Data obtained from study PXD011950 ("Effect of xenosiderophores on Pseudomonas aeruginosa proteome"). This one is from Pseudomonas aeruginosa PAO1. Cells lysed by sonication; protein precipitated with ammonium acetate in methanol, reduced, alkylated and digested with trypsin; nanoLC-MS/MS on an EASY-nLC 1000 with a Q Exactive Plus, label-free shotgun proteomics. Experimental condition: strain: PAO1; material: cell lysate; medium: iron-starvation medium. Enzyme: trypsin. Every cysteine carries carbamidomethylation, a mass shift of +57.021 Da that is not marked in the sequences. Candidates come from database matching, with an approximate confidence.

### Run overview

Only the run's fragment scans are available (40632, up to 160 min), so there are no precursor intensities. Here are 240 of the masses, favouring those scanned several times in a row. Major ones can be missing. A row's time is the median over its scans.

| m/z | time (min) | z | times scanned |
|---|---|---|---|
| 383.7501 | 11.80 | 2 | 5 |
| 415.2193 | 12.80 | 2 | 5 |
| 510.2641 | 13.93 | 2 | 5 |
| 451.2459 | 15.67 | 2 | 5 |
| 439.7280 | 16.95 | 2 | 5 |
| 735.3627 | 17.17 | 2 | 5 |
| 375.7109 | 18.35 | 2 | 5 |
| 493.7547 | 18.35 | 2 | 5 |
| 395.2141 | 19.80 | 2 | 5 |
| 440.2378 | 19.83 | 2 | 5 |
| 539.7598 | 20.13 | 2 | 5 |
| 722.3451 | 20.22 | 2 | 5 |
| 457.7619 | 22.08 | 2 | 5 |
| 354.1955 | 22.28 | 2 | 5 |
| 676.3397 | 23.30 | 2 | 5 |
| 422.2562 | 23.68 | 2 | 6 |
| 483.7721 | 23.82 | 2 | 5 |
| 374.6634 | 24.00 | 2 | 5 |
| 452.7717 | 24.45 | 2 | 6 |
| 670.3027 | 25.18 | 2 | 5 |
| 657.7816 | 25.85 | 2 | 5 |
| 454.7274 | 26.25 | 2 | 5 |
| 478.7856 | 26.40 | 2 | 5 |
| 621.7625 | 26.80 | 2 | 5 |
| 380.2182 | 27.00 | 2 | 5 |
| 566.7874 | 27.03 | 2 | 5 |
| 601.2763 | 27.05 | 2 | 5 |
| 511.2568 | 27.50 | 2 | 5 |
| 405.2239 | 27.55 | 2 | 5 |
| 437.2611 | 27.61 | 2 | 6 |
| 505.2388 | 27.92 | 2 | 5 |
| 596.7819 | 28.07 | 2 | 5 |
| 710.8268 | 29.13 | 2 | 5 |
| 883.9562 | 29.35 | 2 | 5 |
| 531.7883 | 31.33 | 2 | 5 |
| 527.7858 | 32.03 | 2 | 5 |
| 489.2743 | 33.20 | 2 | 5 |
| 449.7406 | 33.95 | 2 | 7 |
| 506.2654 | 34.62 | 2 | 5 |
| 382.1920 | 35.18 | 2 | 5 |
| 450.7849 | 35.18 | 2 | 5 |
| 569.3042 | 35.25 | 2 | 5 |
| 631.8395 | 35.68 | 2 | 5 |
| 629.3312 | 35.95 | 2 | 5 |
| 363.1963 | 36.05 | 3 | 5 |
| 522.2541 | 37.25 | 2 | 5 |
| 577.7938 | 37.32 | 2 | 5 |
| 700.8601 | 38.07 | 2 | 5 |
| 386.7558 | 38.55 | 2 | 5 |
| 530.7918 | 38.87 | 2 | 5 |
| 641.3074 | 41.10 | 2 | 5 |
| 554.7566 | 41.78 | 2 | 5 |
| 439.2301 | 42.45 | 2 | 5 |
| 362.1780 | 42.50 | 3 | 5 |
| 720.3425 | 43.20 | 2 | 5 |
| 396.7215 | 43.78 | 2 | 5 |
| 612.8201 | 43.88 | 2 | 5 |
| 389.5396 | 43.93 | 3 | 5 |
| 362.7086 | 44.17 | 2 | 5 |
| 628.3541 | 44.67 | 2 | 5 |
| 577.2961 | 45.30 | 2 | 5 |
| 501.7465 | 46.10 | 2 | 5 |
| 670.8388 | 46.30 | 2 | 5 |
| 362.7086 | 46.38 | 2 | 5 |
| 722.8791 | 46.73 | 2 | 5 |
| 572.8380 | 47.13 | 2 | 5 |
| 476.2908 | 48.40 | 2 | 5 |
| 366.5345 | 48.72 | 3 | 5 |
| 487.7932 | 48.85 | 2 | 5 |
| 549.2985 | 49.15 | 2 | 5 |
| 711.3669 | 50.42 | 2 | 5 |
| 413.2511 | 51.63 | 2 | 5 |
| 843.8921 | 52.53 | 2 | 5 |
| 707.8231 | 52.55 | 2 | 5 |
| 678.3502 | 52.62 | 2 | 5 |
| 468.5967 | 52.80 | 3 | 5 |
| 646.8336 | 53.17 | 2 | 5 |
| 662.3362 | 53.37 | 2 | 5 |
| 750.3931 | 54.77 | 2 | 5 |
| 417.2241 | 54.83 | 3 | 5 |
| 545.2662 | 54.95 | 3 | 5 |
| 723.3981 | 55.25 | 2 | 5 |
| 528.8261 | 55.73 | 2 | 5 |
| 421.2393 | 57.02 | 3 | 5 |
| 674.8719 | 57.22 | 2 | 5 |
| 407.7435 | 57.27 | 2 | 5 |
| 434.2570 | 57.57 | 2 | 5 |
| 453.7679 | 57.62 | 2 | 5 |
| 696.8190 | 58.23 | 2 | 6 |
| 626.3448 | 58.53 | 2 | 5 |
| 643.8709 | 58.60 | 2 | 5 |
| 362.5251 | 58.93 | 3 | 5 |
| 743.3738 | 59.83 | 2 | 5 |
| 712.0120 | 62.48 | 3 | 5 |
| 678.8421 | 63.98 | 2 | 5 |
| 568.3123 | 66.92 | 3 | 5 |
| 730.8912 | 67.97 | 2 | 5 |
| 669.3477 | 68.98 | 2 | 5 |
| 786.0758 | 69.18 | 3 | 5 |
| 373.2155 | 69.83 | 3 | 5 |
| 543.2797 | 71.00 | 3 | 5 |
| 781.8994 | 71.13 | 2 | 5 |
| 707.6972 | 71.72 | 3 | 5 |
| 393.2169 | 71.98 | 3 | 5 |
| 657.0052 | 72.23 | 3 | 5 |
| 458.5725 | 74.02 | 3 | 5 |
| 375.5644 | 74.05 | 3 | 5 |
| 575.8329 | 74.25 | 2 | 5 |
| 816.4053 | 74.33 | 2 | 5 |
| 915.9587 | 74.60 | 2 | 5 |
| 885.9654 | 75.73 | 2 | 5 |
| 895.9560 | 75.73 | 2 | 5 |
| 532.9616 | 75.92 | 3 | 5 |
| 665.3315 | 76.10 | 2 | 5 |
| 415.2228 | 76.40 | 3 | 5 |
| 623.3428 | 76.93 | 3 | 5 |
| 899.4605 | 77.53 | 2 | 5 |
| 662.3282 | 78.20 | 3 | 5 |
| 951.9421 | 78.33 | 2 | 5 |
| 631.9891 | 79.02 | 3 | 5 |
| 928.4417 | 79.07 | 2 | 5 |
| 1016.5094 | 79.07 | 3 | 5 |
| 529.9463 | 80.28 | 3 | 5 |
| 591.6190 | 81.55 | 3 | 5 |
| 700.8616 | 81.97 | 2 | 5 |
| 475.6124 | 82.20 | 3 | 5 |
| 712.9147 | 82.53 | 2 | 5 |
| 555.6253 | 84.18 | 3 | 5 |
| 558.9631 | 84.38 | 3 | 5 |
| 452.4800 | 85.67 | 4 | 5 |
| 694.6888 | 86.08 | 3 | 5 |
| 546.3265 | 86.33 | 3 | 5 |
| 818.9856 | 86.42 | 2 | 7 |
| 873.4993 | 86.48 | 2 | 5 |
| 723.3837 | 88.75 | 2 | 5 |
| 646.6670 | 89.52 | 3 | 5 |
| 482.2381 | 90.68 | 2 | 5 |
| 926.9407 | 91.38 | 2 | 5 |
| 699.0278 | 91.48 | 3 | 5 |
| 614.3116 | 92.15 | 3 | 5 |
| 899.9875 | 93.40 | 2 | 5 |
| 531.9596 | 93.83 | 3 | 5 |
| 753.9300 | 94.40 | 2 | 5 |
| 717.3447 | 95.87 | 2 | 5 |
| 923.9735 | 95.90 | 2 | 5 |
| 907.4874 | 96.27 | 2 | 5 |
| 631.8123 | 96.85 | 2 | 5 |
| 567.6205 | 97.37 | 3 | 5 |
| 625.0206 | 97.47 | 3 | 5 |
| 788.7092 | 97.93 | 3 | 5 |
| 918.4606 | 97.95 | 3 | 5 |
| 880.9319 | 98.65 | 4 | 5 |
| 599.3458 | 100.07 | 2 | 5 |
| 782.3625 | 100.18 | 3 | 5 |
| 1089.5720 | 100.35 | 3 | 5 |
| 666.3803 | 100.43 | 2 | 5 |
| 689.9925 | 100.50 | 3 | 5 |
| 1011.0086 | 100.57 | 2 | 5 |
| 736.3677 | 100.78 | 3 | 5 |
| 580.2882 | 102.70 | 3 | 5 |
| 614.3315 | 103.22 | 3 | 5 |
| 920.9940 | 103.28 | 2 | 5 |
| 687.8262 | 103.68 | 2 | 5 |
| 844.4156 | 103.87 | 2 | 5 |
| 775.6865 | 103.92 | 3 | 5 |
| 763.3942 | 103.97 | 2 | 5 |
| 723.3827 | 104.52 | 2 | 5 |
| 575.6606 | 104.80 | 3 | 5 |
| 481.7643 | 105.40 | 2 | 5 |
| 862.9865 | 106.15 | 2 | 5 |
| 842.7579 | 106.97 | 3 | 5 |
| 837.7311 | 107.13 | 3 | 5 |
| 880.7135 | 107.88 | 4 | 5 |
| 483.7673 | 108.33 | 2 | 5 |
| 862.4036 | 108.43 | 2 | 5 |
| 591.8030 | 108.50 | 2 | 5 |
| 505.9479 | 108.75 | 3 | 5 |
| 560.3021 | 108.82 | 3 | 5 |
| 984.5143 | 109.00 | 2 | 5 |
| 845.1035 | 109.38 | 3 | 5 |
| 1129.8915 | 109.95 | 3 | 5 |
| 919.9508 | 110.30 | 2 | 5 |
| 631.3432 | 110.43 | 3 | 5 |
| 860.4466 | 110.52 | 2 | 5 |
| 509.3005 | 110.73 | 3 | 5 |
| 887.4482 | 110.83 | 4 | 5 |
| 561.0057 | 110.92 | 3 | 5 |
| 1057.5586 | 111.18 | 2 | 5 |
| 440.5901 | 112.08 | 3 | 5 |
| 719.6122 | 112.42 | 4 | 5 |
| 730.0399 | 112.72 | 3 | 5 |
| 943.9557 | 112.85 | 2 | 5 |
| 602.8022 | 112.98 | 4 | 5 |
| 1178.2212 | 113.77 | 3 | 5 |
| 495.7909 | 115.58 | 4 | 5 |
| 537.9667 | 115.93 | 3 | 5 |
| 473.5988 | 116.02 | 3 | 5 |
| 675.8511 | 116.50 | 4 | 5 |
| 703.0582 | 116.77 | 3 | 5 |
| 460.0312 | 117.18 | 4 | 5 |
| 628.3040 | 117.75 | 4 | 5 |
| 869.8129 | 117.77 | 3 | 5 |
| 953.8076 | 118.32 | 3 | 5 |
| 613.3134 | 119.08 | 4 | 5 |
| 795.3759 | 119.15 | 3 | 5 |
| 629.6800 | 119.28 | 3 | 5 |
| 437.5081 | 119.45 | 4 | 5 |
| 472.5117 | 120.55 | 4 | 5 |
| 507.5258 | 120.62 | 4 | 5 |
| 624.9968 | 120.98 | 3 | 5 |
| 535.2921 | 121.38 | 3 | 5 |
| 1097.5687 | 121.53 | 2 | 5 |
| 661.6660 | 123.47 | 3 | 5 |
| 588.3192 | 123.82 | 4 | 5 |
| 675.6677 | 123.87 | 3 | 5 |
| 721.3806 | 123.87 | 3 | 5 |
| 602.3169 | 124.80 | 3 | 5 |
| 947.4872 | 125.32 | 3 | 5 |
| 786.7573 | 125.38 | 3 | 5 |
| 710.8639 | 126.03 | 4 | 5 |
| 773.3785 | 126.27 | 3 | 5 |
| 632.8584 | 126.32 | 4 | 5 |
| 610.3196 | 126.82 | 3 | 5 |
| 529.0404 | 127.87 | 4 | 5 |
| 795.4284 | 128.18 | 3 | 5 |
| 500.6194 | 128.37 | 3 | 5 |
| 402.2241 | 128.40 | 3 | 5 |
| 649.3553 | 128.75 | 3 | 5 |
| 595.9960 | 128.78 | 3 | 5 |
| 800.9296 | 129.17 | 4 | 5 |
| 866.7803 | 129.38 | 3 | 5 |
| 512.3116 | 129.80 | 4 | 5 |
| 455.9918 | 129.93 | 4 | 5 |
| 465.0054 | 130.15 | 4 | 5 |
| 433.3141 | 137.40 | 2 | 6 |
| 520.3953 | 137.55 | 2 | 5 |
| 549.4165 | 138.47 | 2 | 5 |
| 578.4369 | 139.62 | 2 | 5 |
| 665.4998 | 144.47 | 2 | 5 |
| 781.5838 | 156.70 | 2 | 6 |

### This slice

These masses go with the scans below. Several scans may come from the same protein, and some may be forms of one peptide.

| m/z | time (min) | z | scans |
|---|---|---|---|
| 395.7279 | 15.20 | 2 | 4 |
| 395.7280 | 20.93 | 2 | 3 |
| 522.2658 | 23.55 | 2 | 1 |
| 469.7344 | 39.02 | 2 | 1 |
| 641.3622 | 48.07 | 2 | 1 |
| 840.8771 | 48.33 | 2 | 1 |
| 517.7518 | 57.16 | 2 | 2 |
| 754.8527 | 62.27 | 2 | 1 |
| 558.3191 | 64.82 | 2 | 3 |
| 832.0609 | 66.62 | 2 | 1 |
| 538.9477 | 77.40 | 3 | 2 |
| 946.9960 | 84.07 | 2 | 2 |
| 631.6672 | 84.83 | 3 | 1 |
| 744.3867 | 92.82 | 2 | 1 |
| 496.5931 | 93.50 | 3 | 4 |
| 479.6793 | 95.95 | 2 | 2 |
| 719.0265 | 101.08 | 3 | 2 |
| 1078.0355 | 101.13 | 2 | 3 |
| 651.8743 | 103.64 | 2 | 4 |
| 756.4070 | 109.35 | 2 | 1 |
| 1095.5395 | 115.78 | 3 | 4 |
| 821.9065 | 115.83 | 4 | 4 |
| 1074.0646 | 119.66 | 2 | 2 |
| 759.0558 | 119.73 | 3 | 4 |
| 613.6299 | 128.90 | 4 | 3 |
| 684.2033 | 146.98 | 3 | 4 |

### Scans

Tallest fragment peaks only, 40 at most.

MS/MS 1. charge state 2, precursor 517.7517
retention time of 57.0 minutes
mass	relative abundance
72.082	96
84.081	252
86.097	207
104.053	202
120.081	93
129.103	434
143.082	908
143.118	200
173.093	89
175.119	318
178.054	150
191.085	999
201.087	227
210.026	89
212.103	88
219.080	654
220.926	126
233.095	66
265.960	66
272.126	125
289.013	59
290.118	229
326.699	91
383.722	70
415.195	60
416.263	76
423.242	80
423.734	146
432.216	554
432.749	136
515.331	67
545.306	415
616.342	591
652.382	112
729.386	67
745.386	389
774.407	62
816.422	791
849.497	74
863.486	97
Proposed peptide: SMAEAIGAER, probability 0.99
Protein: Pyoverdine synthetase D (pvdD, Q9I182)
Assignments: 175.119 [y1], 432.216 [y4], 545.306 [y5], 616.342 [y6], 745.386 [y7], 816.422 [y8], 219.080 [b2], 290.118 [b3], 415.195 [y4-NH3], 191.085 [a2], 173.093 [int(AE-CO)], 201.087 [int(AE)], 272.126 [int(AEA)], 86.097 [immonium L/I], 104.053 [immonium M]

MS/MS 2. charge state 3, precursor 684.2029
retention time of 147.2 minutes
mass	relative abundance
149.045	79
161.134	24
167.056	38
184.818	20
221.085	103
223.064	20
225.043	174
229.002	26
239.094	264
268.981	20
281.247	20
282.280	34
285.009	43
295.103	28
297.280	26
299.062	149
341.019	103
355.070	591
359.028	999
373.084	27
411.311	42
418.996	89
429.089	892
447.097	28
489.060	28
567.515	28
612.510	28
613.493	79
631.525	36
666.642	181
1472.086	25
Proposed peptide: unknown

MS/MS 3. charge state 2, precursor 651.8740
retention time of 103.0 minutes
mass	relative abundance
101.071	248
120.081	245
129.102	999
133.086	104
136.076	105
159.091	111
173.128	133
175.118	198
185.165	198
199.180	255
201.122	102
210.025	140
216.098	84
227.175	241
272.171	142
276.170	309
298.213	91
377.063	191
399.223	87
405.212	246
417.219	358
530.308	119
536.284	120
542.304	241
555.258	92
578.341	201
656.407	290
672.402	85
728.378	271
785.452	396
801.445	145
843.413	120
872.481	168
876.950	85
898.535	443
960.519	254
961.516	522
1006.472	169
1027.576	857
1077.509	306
Proposed peptide: FKELESALLPR, probability 0.99
Protein: Methionine ABC transporter substrate-binding protein (PA3931, Q9HX85)
Assignments: 175.118 [y1], 272.171 [y2], 656.407 [y6], 785.452 [y7], 898.535 [y8], 1027.576 [y9], 578.341 [y10++], 276.170 [b2], 405.212 [b3], 120.081 [immonium F]
Likely interfering peptide: LLAYDWPGNVR (2+), giving 227.175 [b2], 298.213 [b3], 542.304 [y5], 728.378 [y6], 843.413 [y7], 1006.472 [y8], 1077.509 [y9]

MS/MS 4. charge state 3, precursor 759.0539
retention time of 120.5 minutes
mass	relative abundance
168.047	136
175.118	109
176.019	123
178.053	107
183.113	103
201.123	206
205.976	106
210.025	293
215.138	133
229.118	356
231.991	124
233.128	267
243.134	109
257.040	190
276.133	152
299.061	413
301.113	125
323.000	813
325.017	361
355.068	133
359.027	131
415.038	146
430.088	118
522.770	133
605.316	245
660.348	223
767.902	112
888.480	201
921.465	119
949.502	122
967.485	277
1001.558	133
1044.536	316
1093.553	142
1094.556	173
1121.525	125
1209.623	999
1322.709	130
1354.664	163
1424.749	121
Proposed peptide: LDANYFQTLPYLENFNKGK, probability 0.60
Protein: Methionine ABC transporter substrate-binding protein (PA3931, Q9HX85), if the peptide is right
Assignments: 949.502 [y8], 1209.623 [y10], 605.316 [y10++], 1322.709 [y11], 229.118 [b2], 1094.556 [y9-H2O], 767.902 [y13-NH3++], 201.123 [a2], 301.113 [int(DAN)]

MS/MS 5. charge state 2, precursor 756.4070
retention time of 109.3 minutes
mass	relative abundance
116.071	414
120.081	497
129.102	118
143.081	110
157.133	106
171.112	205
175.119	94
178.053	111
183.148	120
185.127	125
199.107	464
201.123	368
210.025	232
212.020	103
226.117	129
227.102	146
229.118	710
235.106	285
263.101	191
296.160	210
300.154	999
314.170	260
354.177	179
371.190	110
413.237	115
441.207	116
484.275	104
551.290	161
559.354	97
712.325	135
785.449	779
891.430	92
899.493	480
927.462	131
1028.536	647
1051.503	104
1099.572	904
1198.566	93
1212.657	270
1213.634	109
Proposed peptide: DLALAENPELASLR, probability 0.99
Protein: Alkaline protease secretion protein AprF (aprF, Q03027)
Assignments: 175.119 [y1], 559.354 [y5], 785.449 [y7], 899.493 [y8], 1028.536 [y9], 1099.572 [y10], 1212.657 [y11], 229.118 [b2], 300.154 [b3], 413.237 [b4], 484.275 [b5], 201.123 [a2], 157.133 [int(LA-CO)], 185.127 [int(LA)], 199.107 [int(PE-CO)], 227.102 [int(PE)]
Likely interfering peptide: AAEPQQSPIEFPTP (2+), giving 116.071 [y1], 143.081 [b2], 314.170 [y3], 712.325 [b7], 1051.503 [b10], 1198.566 [b11]

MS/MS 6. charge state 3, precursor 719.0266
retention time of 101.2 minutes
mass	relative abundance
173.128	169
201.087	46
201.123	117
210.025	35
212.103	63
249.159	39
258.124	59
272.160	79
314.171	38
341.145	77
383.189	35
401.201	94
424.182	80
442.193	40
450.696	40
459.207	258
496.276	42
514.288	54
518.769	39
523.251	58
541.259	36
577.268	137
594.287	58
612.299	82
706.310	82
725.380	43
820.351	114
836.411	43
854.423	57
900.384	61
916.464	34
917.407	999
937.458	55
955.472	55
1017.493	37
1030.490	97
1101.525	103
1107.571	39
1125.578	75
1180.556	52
Proposed peptide: SLAELPDGATVAIPNEGSNSGR, probability 0.99
Protein: Methionine ABC transporter substrate-binding protein (PA3931, Q9HX85)
Assignments: 577.268 [y6], 706.310 [y7], 820.351 [y8], 917.407 [y9], 459.207 [y9++], 1030.490 [y10], 1101.525 [y11], 201.123 [b2], 272.160 [b3], 401.201 [b4], 514.288 [b5], 854.423 [b9], 955.472 [b10], 1125.578 [b12], 900.384 [y9-NH3], 450.696 [y9-NH3++], 383.189 [b4-H2O], 496.276 [b5-H2O], 836.411 [b9-H2O], 937.458 [b10-H2O], 1107.571 [b12-H2O], 173.128 [a2], 201.087 [int(AE)], 212.103 [int(PN)], 314.171 [int(LAE)], 341.145 [int(PNE)], 442.193 [int(PDGAT)], 541.259 [int(PDGATV)]

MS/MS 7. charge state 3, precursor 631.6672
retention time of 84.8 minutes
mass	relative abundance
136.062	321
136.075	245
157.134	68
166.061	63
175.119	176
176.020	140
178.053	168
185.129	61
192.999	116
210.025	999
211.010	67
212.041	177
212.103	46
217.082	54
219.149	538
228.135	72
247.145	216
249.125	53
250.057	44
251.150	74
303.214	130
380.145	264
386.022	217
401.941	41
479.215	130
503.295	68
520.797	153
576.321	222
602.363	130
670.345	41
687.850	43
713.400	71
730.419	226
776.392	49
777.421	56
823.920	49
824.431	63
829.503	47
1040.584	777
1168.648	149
Proposed peptide: VFTDYVQPNVQVAEKR, probability 0.99
Protein: Methionine ABC transporter substrate-binding protein (PA3931, Q9HX85)
Assignments: 175.119 [y1], 303.214 [y2], 503.295 [y4], 602.363 [y5], 730.419 [y6], 829.503 [y7], 1040.584 [y9], 520.797 [y9++], 1168.648 [y10], 823.920 [y14++], 247.145 [b2], 713.400 [y6-NH3], 576.321 [y10-NH3++], 219.149 [a2], 212.103 [int(PN)], 217.082 [int(TD)], 228.135 [int(VQ)], 249.125 [int(FT)], 380.145 [int(TDY)], 479.215 [int(TDYV)], 136.075 [immonium Y]

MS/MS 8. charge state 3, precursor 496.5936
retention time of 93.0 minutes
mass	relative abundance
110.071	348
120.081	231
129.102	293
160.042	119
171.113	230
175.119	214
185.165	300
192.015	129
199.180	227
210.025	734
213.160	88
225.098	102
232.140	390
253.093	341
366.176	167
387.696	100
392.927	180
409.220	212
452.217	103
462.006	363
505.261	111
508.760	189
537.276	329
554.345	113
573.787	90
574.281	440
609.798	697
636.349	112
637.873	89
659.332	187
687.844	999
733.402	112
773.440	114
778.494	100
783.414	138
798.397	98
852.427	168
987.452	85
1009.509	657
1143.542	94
Proposed peptide: IIDHPEFVQSFR, probability 0.99
Protein: Pyoverdine synthetase D (pvdD, Q9I182)
Assignments: 175.119 [y1], 409.220 [y3], 537.276 [y4], 636.349 [y5], 783.414 [y6], 1009.509 [y8], 505.261 [y8++], 573.787 [y9++], 687.844 [y11++], 852.427 [b7], 199.180 [a2], 366.176 [int(IDH)], 110.071 [immonium H], 120.081 [immonium F]

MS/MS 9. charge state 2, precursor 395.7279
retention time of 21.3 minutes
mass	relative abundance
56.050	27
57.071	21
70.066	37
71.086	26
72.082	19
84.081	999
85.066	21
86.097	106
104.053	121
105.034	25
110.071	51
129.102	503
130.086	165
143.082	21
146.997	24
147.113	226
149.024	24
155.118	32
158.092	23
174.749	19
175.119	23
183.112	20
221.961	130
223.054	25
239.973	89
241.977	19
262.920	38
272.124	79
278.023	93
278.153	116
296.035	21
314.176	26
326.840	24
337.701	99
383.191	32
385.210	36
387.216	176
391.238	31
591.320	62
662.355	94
Proposed peptide: KAAEIMK, probability 0.99
Protein: Large ribosomal subunit protein uL22 (rplV, Q9HWE0)
Assignments: 147.113 [y1], 278.153 [y2], 391.238 [y3], 591.320 [y5], 662.355 [y6], 129.102 [y1-H2O], 130.086 [y1-NH3], 183.112 [b2-NH3], 383.191 [b4-NH3], 387.216 [precursor-NH3++], 272.124 [int(AAE)], 385.210 [int(AAEI)], 84.081 [immonium K-NH3], 86.097 [immonium L/I], 104.053 [immonium M]

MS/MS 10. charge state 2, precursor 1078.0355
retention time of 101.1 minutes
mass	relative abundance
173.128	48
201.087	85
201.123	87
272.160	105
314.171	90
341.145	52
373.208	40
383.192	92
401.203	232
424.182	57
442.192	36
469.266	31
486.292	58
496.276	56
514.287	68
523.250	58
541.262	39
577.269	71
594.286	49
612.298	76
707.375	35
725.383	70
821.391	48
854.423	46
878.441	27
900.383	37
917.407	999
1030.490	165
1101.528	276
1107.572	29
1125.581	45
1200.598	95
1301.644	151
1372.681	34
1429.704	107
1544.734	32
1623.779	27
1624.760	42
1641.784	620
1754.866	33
Same neutral mass as scan 6, at another charge and at about the same time. Recurring here: scan 6's b4, b5, b9, b12, y6, y9, y10 and y11.
Proposed peptide: SLAELPDGATVAIPNEGSNSGR, probability 0.99
Protein: Methionine ABC transporter substrate-binding protein (PA3931, Q9HX85)
Assignments: 577.269 [y6], 917.407 [y9], 1030.490 [y10], 1101.528 [y11], 1200.598 [y12], 1301.644 [y13], 1372.681 [y14], 1429.704 [y15], 1544.734 [y16], 1641.784 [y17], 821.391 [y17++], 1754.866 [y18], 201.123 [b2], 272.160 [b3], 401.203 [b4], 514.287 [b5], 854.423 [b9], 1125.581 [b12], 900.383 [y9-NH3], 1623.779 [y17-H2O], 1624.760 [y17-NH3], 383.192 [b4-H2O], 496.276 [b5-H2O], 1107.572 [b12-H2O], 173.128 [a2], 373.208 [a4], 486.292 [a5], 201.087 [int(AE)], 314.171 [int(LAE)], 341.145 [int(PNE)], 442.192 [int(PDGAT)], 541.262 [int(PDGATV)]

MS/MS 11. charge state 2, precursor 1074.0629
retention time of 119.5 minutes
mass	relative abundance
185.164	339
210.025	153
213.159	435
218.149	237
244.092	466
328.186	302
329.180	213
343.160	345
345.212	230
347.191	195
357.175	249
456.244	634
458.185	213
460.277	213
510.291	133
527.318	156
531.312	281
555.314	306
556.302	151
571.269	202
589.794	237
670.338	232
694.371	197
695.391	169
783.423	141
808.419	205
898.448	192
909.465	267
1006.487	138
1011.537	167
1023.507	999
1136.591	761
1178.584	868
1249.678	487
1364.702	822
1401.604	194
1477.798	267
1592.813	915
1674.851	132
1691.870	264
Proposed peptide: VLDQVDLDLINTNYALEAK, probability 0.99
Protein: Methionine ABC transporter substrate-binding protein (PA3931, Q9HX85)
Assignments: 218.149 [y2], 347.191 [y3], 460.277 [y4], 531.312 [y5], 694.371 [y6], 808.419 [y7], 909.465 [y8], 1023.507 [y9], 1136.591 [y10], 1249.678 [y11], 1364.702 [y12], 1477.798 [y13], 1592.813 [y14], 1691.870 [y15], 213.159 [b2], 328.186 [b3], 456.244 [b4], 555.314 [b5], 670.338 [b6], 783.423 [b7], 898.448 [b8], 1011.537 [b9], 329.180 [y3-H2O], 1006.487 [y9-NH3], 1674.851 [y15-NH3], 185.164 [a2], 527.318 [a5], 244.092 [int(DQ)], 343.160 [int(DQV)], 357.175 [int(LDQ)], 458.185 [int(DQVD)]

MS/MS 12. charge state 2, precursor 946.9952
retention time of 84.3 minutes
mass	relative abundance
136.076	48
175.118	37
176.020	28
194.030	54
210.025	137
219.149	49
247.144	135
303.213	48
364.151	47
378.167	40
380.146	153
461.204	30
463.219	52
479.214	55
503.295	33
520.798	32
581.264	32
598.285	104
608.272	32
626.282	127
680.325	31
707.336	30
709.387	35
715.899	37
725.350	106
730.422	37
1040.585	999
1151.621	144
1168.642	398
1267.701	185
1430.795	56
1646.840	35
The same neutral mass as scan 7, at another charge. The peaks in common include scan 7's b2, y1, y2, y4, y6, y9, y9++ and y10.
Proposed peptide: VFTDYVQPNVQVAEKR, probability 0.99
Protein: Methionine ABC transporter substrate-binding protein (PA3931, Q9HX85)
Assignments: 175.118 [y1], 303.213 [y2], 503.295 [y4], 730.422 [y6], 1040.585 [y9], 520.798 [y9++], 1168.642 [y10], 1267.701 [y11], 1430.795 [y12], 715.899 [y12++], 1646.840 [y14], 247.144 [b2], 463.219 [b4], 626.282 [b5], 725.350 [b6], 1151.621 [y10-NH3], 608.272 [b5-H2O], 707.336 [b6-H2O], 219.149 [a2], 598.285 [a5], 364.151 [int(FTD)], 378.167 [int(DYV)], 380.146 [int(TDY)], 479.214 [int(TDYV)], 136.076 [immonium Y]

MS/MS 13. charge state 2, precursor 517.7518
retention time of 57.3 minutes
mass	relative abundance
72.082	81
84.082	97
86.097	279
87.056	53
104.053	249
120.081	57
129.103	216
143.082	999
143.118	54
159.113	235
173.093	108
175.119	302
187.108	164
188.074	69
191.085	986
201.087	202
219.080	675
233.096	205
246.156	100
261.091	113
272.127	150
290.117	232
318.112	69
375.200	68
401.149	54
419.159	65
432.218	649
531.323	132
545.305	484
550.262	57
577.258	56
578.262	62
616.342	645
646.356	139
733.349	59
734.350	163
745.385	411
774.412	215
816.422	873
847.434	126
The same precursor as scan 1 and at about the same time. Shared peaks include scan 1's b2, b3, y1, y4, y5, y6, y7 and y8.
Proposed peptide: SMAEAIGAER, probability 0.99
Protein: Pyoverdine synthetase D (pvdD, Q9I182)
Assignments: 175.119 [y1], 375.200 [y3], 432.218 [y4], 545.305 [y5], 616.342 [y6], 745.385 [y7], 816.422 [y8], 219.080 [b2], 290.117 [b3], 419.159 [b4], 401.149 [b4-H2O], 191.085 [a2], 173.093 [int(AE-CO)], 201.087 [int(AE)], 272.127 [int(AEA)], 86.097 [immonium L/I], 104.053 [immonium M]

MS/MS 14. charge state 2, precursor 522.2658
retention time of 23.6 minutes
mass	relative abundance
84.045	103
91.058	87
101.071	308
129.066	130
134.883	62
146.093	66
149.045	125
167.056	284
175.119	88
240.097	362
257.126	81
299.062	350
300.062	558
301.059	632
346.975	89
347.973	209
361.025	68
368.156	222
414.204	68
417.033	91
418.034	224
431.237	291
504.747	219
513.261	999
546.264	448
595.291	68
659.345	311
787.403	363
Proposed peptide: QQQLDQQR, probability 0.99
Protein: Uncharacterized protein (PA2816, Q9I027)
Assignments: 175.119 [y1], 431.237 [y3], 546.264 [y4], 659.345 [y5], 787.403 [y6], 257.126 [b2], 414.204 [y3-NH3], 240.097 [b2-NH3], 368.156 [b3-NH3], 595.291 [b5-H2O], 101.071 [a1], 513.261 [precursor-H2O++], 84.045 [immonium Q-NH3]

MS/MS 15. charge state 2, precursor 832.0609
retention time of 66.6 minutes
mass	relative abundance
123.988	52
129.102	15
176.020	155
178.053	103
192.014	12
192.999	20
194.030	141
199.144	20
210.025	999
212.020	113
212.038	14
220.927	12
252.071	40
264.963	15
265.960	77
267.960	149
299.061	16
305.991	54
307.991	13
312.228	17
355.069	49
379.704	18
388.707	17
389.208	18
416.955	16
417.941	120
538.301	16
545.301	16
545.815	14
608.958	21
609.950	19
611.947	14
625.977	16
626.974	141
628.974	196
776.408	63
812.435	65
Proposed peptide: none found

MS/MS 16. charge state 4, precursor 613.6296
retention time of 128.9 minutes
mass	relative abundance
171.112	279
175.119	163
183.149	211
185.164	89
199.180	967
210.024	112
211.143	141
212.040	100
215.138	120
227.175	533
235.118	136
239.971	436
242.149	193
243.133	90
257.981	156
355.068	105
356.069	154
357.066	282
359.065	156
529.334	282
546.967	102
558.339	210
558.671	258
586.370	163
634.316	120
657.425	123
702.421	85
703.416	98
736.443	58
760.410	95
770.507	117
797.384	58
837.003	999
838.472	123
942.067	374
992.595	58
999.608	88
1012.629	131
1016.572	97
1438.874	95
Proposed peptide: LIVAATPIPHAEILELIKPTLAK, probability 0.45; LLVAATPIPHAEILELIKPTLAK, probability 0.45
Mass alone cannot separate the I and L versions.
Protein: Methionine ABC transporter substrate-binding protein (PA3931, Q9HX85)
Assignments (top candidate): 529.334 [y5], 657.425 [y6], 770.507 [y7], 1012.629 [y9], 1438.874 [y13], 837.003 [y15++], 558.339 [y15+++], 942.067 [y17++], 992.595 [y18++], 227.175 [b2], 199.180 [a2], 171.112 [int(VA)], 183.149 [int(PI-CO)], 211.143 [int(PI)], 215.138 [int(TL)], 235.118 [int(PH)], 242.149 [int(VAA)], 243.133 [int(EI)], 558.671 [y15+++ isotope]

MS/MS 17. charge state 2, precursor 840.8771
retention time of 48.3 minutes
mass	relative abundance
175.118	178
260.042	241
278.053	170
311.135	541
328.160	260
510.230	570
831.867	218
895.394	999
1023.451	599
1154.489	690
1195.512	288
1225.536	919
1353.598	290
Proposed peptide: QAQQAMQSSTQDMAR, probability 0.90
Protein: Methyl-accepting chemotaxis protein McpK (mcpK, Q9HUB1)
Assignments: 175.118 [y1], 895.394 [y8], 1023.451 [y9], 1154.489 [y10], 1225.536 [y11], 1353.598 [y12], 328.160 [b3], 311.135 [b3-NH3], 510.230 [b5-NH3], 831.867 [precursor-H2O++]

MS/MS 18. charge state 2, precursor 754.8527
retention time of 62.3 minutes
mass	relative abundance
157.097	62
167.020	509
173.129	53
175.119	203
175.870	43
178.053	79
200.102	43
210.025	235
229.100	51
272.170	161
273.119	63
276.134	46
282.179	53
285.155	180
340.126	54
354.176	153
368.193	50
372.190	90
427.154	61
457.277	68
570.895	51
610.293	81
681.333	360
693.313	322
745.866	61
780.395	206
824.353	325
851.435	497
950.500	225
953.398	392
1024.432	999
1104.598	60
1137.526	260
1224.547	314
Proposed peptide: VGQSIAEMGSTGTDR, probability 0.99
Protein: Lipoprotein NlpD/LppB homolog (PA3623, P45682)
Assignments: 175.119 [y1], 693.313 [y7], 824.353 [y8], 953.398 [y9], 1024.432 [y10], 1137.526 [y11], 1224.547 [y12], 157.097 [b2], 285.155 [b3], 372.190 [b4], 273.119 [y2-NH3], 354.176 [b4-H2O]
Likely interfering peptide: ISGGGGEVAVAGSQYR (2+), giving 610.293 [y5], 681.333 [y6], 780.395 [y7], 851.435 [y8], 950.500 [y9]

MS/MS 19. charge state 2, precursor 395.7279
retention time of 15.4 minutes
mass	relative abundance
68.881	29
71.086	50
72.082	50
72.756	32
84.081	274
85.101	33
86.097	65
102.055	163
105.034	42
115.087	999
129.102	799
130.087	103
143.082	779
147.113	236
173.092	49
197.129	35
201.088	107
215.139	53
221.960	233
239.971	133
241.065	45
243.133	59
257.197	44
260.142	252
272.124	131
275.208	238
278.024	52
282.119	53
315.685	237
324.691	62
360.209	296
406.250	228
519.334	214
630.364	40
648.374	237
Proposed peptide: AAEIMKK, probability 0.99
Protein: Large ribosomal subunit protein uL22 (rplV, Q9HWE0)
Assignments: 147.113 [y1], 275.208 [y2], 406.250 [y3], 519.334 [y4], 648.374 [y5], 324.691 [y5++], 360.209 [y6++], 143.082 [b2], 272.124 [b3], 129.102 [y1-H2O], 130.087 [y1-NH3], 257.197 [y2-H2O], 630.364 [y5-H2O], 315.685 [y5-H2O++], 115.087 [a2], 173.092 [int(AE-CO)], 201.088 [int(AE)], 215.139 [int(EI-CO)], 243.133 [int(EI)], 260.142 [int(MK)], 84.081 [immonium K-NH3], 86.097 [immonium L/I], 102.055 [immonium E]

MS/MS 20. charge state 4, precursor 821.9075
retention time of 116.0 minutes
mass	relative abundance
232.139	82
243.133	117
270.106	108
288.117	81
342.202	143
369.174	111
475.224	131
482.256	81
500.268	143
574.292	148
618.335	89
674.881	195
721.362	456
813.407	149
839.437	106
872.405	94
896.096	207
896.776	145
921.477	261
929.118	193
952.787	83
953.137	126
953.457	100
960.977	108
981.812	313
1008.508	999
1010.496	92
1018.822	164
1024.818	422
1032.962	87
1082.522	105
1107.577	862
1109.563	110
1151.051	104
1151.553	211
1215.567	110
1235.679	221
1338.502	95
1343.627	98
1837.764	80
Proposed peptide: VLESAVANAEHNEGADVDDLKVSTVFVNEGR, probability 0.99
Protein: Large ribosomal subunit protein uL22 (rplV, Q9HWE0)
Assignments: 232.139 [y2], 475.224 [y4], 574.292 [y5], 721.362 [y6], 921.477 [y8], 1008.508 [y9], 1107.577 [y10], 1235.679 [y11], 618.335 [y11++], 674.881 [y12++], 839.437 [y15++], 960.977 [y18++], 1082.522 [y20++], 1151.051 [y21++], 1215.567 [y22++], 872.405 [y24+++], 1343.627 [y25++], 896.096 [y25+++], 929.118 [y26+++], 952.787 [y27+++], 981.812 [y28+++], 1024.818 [y29+++], 342.202 [b3], 500.268 [b5], 482.256 [b5-H2O], 243.133 [int(LE)], 270.106 [int(ESA-H2O)], 288.117 [int(ESA)], 1151.553 [y21++ isotope]

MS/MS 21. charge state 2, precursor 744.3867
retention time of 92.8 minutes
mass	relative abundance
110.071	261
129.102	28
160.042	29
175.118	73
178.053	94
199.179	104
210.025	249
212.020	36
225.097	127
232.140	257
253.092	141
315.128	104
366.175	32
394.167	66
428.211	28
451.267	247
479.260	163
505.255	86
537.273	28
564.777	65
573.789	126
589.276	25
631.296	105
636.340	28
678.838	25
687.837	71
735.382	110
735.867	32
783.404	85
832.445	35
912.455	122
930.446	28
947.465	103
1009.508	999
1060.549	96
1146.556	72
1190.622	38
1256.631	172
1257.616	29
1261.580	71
Same neutral mass as scan 8, at another charge and at about the same time. Shared peaks include that scan's y1, y4, y5, y6, y8, y8++, y9++ and y11++.
Proposed peptide: IIDHPEFVQSFR, probability 0.99
Protein: Pyoverdine synthetase D (pvdD, Q9I182)
Assignments: 175.118 [y1], 537.273 [y4], 636.340 [y5], 783.404 [y6], 912.455 [y7], 1009.508 [y8], 505.255 [y8++], 1146.556 [y9], 573.789 [y9++], 1261.580 [y10], 631.296 [y10++], 687.837 [y11++], 479.260 [b4], 564.777 [y9-H2O++], 678.838 [y11-H2O++], 199.179 [a2], 735.382 [precursor-H2O++], 735.867 [precursor-NH3++], 225.097 [int(DH-CO)], 253.092 [int(DH)], 366.175 [int(IDH)], 110.071 [immonium H]

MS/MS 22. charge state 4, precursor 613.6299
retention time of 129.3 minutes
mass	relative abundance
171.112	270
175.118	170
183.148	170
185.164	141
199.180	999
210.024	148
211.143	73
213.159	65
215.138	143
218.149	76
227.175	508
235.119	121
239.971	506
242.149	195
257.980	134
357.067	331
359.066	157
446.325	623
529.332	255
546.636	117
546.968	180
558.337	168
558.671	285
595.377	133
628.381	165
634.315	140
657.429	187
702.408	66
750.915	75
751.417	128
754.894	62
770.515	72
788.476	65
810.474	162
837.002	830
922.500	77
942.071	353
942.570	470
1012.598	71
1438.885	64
Proposed peptide: LIVAATPIPHAEILELIKPTLAK, probability 0.45; LLVAATPIPHAEILELIKPTLAK, probability 0.45
Mass alone cannot separate the I and L versions.
Protein: Methionine ABC transporter substrate-binding protein (PA3931, Q9HX85)
Assignments (top candidate): 218.149 [y2], 529.332 [y5], 657.429 [y6], 770.515 [y7], 1438.885 [y13], 788.476 [y14++], 837.002 [y15++], 558.337 [y15+++], 942.071 [y17++], 628.381 [y17+++], 227.175 [b2], 199.180 [a2], 171.112 [int(VA)], 183.148 [int(PI-CO)], 185.164 [int(IV-CO)], 211.143 [int(PI)], 213.159 [int(IV)], 215.138 [int(TL)], 235.119 [int(PH)], 242.149 [int(VAA)], 558.671 [y15+++ isotope], 942.570 [y17++ isotope]

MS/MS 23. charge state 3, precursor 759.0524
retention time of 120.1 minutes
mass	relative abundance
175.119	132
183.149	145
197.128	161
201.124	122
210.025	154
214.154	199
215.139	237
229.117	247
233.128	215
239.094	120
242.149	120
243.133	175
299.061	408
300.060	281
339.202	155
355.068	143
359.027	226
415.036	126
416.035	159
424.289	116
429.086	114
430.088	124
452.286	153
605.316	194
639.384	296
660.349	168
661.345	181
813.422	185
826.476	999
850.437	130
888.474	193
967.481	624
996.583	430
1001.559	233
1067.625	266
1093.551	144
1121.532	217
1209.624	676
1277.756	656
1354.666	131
Proposed peptide: LDANYFQTLPYLENFNKGK, probability 0.60
Protein: Methionine ABC transporter substrate-binding protein (PA3931, Q9HX85), if the peptide is right
Assignments: 1209.624 [y10], 605.316 [y10++], 229.117 [b2], 201.124 [a2]

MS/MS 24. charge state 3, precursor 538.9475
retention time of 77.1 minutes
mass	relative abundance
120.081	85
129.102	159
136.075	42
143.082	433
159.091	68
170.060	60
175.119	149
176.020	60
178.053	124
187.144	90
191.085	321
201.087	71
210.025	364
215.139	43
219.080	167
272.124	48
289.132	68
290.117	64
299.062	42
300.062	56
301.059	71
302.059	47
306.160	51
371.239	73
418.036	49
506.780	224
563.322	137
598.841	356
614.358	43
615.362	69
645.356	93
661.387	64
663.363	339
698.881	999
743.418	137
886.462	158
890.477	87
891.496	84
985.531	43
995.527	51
Against scan 13, the neutral mass is about 580.33 Da heavier. Shared peaks include scan 13's b2, b3 and y1.
Proposed peptide: SMAEAIGAERVEPVR, probability 0.99
Protein: Pyoverdine synthetase D (pvdD, Q9I182)
Assignments: 175.119 [y1], 371.239 [y3], 506.780 [y9++], 563.322 [y10++], 598.841 [y11++], 663.363 [y12++], 698.881 [y13++], 219.080 [b2], 290.117 [b3], 995.527 [y9-NH3], 191.085 [a2], 201.087 [int(AE)], 272.124 [int(AEA)]

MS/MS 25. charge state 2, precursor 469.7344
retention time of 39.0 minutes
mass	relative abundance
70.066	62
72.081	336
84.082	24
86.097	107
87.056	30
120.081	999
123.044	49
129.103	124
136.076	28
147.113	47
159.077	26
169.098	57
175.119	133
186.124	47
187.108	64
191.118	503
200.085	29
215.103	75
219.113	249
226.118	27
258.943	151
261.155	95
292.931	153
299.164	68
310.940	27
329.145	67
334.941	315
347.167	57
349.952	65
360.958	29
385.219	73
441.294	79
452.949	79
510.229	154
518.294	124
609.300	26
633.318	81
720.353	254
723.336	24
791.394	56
Proposed peptide: FASN[Deamidated]GSLNK, probability 0.99
Protein: Lipoprotein NlpD/LppB homolog (PA3623, P45682)
Assignments: 147.113 [y1], 261.155 [y2], 518.294 [y5], 633.318 [y6], 720.353 [y7], 791.394 [y8], 219.113 [b2], 129.103 [y1-H2O], 191.118 [a2], 159.077 [int(AS)], 84.082 [immonium K-NH3], 86.097 [immonium L/I], 87.056 [immonium N], 120.081 [immonium F]

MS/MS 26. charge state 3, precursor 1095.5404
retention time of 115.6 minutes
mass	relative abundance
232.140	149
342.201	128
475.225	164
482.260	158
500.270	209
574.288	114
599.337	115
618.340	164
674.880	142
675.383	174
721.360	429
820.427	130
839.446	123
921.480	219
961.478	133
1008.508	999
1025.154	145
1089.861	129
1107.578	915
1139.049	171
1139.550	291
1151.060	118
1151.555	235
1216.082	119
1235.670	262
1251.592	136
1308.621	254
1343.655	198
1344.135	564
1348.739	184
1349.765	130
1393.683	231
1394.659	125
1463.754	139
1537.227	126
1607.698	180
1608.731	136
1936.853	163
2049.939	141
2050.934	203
The same neutral mass as scan 20, in a different charge state and at about the same time. Shared peaks include that scan's y8, y9, y10, y11, y11++, y12++, y15++ and y21++.
Proposed peptide: VLESAVANAEHNEGADVDDLKVSTVFVNEGR, probability 0.99
Protein: Large ribosomal subunit protein uL22 (rplV, Q9HWE0)
Assignments: 232.140 [y2], 475.225 [y4], 574.288 [y5], 721.360 [y6], 820.427 [y7], 921.480 [y8], 1008.508 [y9], 1107.578 [y10], 1235.670 [y11], 618.340 [y11++], 1348.739 [y12], 674.880 [y12++], 839.446 [y15++], 1151.060 [y21++], 342.201 [b3], 500.270 [b5], 599.337 [b6], 1936.853 [b19], 2049.939 [b20], 1139.049 [b22++], 482.260 [b5-H2O], 1089.861 [precursor-NH3+++], 675.383 [y12++ isotope], 1139.550 [b22++ isotope], 1151.555 [y21++ isotope], 2050.934 [b20 isotope]

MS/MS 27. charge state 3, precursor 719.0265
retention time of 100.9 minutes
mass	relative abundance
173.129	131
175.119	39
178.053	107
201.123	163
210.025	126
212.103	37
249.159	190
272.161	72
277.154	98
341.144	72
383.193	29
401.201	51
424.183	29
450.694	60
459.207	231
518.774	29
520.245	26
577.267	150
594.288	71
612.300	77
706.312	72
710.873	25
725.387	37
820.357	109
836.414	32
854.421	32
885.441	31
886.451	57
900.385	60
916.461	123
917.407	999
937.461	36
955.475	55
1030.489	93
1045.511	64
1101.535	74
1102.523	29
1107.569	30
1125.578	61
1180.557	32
Same precursor as scan 6 and at about the same time. Recurring here: that scan's b12, y6, y7, y8, y9, y9++, y10 and y11.
Proposed peptide: SLAELPDGATVAIPNEGSNSGR, probability 0.99
Protein: Methionine ABC transporter substrate-binding protein (PA3931, Q9HX85)
Assignments: 175.119 [y1], 520.245 [y5], 577.267 [y6], 706.312 [y7], 820.357 [y8], 917.407 [y9], 459.207 [y9++], 1030.489 [y10], 1101.535 [y11], 201.123 [b2], 272.161 [b3], 401.201 [b4], 854.421 [b9], 955.475 [b10], 1125.578 [b12], 900.385 [y9-NH3], 450.694 [y9-NH3++], 383.193 [b4-H2O], 836.414 [b9-H2O], 937.461 [b10-H2O], 1107.569 [b12-H2O], 173.129 [a2], 212.103 [int(PN)], 341.144 [int(PNE)]

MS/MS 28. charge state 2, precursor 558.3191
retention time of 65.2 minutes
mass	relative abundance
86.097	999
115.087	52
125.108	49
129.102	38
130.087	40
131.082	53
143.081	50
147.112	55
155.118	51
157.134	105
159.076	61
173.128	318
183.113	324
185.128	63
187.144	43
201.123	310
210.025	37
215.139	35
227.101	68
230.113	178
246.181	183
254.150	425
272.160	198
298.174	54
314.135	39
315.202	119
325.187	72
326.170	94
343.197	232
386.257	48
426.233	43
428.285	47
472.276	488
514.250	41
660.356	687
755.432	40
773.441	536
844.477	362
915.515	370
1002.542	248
Proposed peptide: LSAALTSPEVK, probability 0.99
Protein: Methionine ABC transporter substrate-binding protein (PA3931, Q9HX85)
Assignments: 147.112 [y1], 246.181 [y2], 472.276 [y4], 660.356 [y6], 773.441 [y7], 844.477 [y8], 915.515 [y9], 1002.542 [y10], 201.123 [b2], 272.160 [b3], 343.197 [b4], 129.102 [y1-H2O], 130.087 [y1-NH3], 755.432 [y7-H2O], 183.113 [b2-H2O], 254.150 [b3-H2O], 325.187 [b4-H2O], 173.128 [a2], 315.202 [a4], 115.087 [int(AA-CO)], 131.082 [int(SA-CO)], 143.081 [int(AA)], 157.134 [int(AL-CO)], 159.076 [int(SA)], 185.128 [int(AL)], 187.144 [int(LT-CO)], 215.139 [int(LT)], 227.101 [int(PE)], 230.113 [int(SAA)], 314.135 [int(SPE)], 326.170 [int(PEV)], 86.097 [immonium L/I]

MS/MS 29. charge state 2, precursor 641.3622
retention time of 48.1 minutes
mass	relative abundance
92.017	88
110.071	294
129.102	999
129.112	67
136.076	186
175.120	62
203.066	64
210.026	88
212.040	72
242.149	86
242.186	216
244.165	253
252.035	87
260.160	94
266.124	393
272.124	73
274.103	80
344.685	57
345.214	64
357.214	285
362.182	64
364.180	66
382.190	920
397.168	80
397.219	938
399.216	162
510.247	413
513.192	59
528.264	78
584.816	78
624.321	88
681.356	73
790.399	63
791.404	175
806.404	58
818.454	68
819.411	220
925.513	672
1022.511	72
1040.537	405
Proposed peptide: LKDPNNALATPK, probability 0.90
Protein: Methionine ABC transporter substrate-binding protein (PA3931, Q9HX85)
Assignments: 244.165 [y2], 345.214 [y3], 925.513 [y9], 1040.537 [y10], 584.816 [y11++], 242.186 [b2], 357.214 [b3], 129.102 [y1-H2O]

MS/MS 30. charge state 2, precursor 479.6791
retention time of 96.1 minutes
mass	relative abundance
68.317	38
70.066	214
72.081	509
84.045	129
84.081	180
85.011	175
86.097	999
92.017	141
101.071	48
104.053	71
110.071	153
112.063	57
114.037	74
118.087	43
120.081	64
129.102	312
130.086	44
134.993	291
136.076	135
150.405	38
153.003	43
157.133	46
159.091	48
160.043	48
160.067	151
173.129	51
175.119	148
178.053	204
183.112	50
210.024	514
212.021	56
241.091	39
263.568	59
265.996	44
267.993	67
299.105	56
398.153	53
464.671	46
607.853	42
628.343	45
Proposed peptide: not identified

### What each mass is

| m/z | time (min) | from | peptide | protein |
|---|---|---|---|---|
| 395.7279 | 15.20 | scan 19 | AAEIMKK | rplV |
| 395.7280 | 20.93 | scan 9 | KAAEIMK | rplV |
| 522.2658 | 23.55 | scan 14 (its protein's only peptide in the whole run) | QQQLDQQR | Uncharacterized protein (Q9I027) (rests on one peptide) |
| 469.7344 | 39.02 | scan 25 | FASN[Deamidated]GSLNK | PA3623 |
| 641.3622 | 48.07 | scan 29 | LKDPNNALATPK | Methionine ABC transporter substrate-binding protein (Q9HX85) |
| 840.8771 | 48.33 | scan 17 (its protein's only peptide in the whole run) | QAQQAMQSSTQDMAR | mcpK (rests on one peptide) |
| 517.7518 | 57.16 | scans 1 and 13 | SMAEAIGAER | pvdD |
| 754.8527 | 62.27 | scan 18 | VGQSIAEMGSTGTDR | PA3623 |
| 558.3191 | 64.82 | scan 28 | LSAALTSPEVK | Methionine ABC transporter substrate-binding protein (Q9HX85) |
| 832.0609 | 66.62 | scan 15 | no label | - |
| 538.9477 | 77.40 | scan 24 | SMAEAIGAERVEPVR | pvdD |
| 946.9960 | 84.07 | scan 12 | VFTDYVQPNVQVAEKR | Methionine ABC transporter substrate-binding protein (Q9HX85) |
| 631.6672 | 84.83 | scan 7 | VFTDYVQPNVQVAEKR | Methionine ABC transporter substrate-binding protein (Q9HX85) |
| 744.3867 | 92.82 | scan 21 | IIDHPEFVQSFR | pvdD |
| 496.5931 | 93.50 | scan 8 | IIDHPEFVQSFR | pvdD |
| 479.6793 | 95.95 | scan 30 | no label | - |
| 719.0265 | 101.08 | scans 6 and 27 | SLAELPDGATVAIPNEGSNSGR | Methionine ABC transporter substrate-binding protein (Q9HX85) |
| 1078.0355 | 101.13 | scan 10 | SLAELPDGATVAIPNEGSNSGR | Methionine ABC transporter substrate-binding protein (Q9HX85) |
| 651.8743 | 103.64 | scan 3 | FKELESALLPR | Methionine ABC transporter substrate-binding protein (Q9HX85) |
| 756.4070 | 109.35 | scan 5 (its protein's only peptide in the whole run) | DLALAENPELASLR | aprF (rests on one peptide) |
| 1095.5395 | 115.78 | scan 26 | VLESAVANAEHNEGADVDDLKVSTVFVNEGR | rplV |
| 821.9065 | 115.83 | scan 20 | VLESAVANAEHNEGADVDDLKVSTVFVNEGR | rplV |
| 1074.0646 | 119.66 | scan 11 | VLDQVDLDLINTNYALEAK | Methionine ABC transporter substrate-binding protein (Q9HX85) |
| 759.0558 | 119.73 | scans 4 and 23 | LDANYFQTLPYLENFNKGK (uncertain) | Methionine ABC transporter substrate-binding protein (Q9HX85), if the peptide is right |
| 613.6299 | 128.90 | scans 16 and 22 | LIVAATPIPHAEILELIKPTLAK (I or L uncertain) | Methionine ABC transporter substrate-binding protein (Q9HX85) |
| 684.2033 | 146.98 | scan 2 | no label | - |

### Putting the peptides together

- Scans 1, 8, 13, 21 and 24: 3 peptides of Pyoverdine synthetase D (pvdD, Q9I182). These scans cover residues 2406-2420 and 2429-2440 of its 2448 residues.
- Scans 3, 6, 7, 10, 11, 12, 16, 22, 27, 28 and 29: 7 peptides of Methionine ABC transporter substrate-binding protein (PA3931, Q9HX85). These scans cover residues 24-46, 55-70, 113-134, 147-158, 169-198 and 234-244 of its 259 residues. Scans 4 and 23 may belong here too.
- Scans 9, 19, 20 and 26: 3 peptides of Large ribosomal subunit protein uL22 (rplV, Q9HWE0). These scans cover residues 42-80 of its 110 residues.
- Scans 18 and 25: 2 peptides of Lipoprotein NlpD/LppB homolog (PA3623, P45682). These scans cover residues 190-198 and 260-274 of its 297 residues.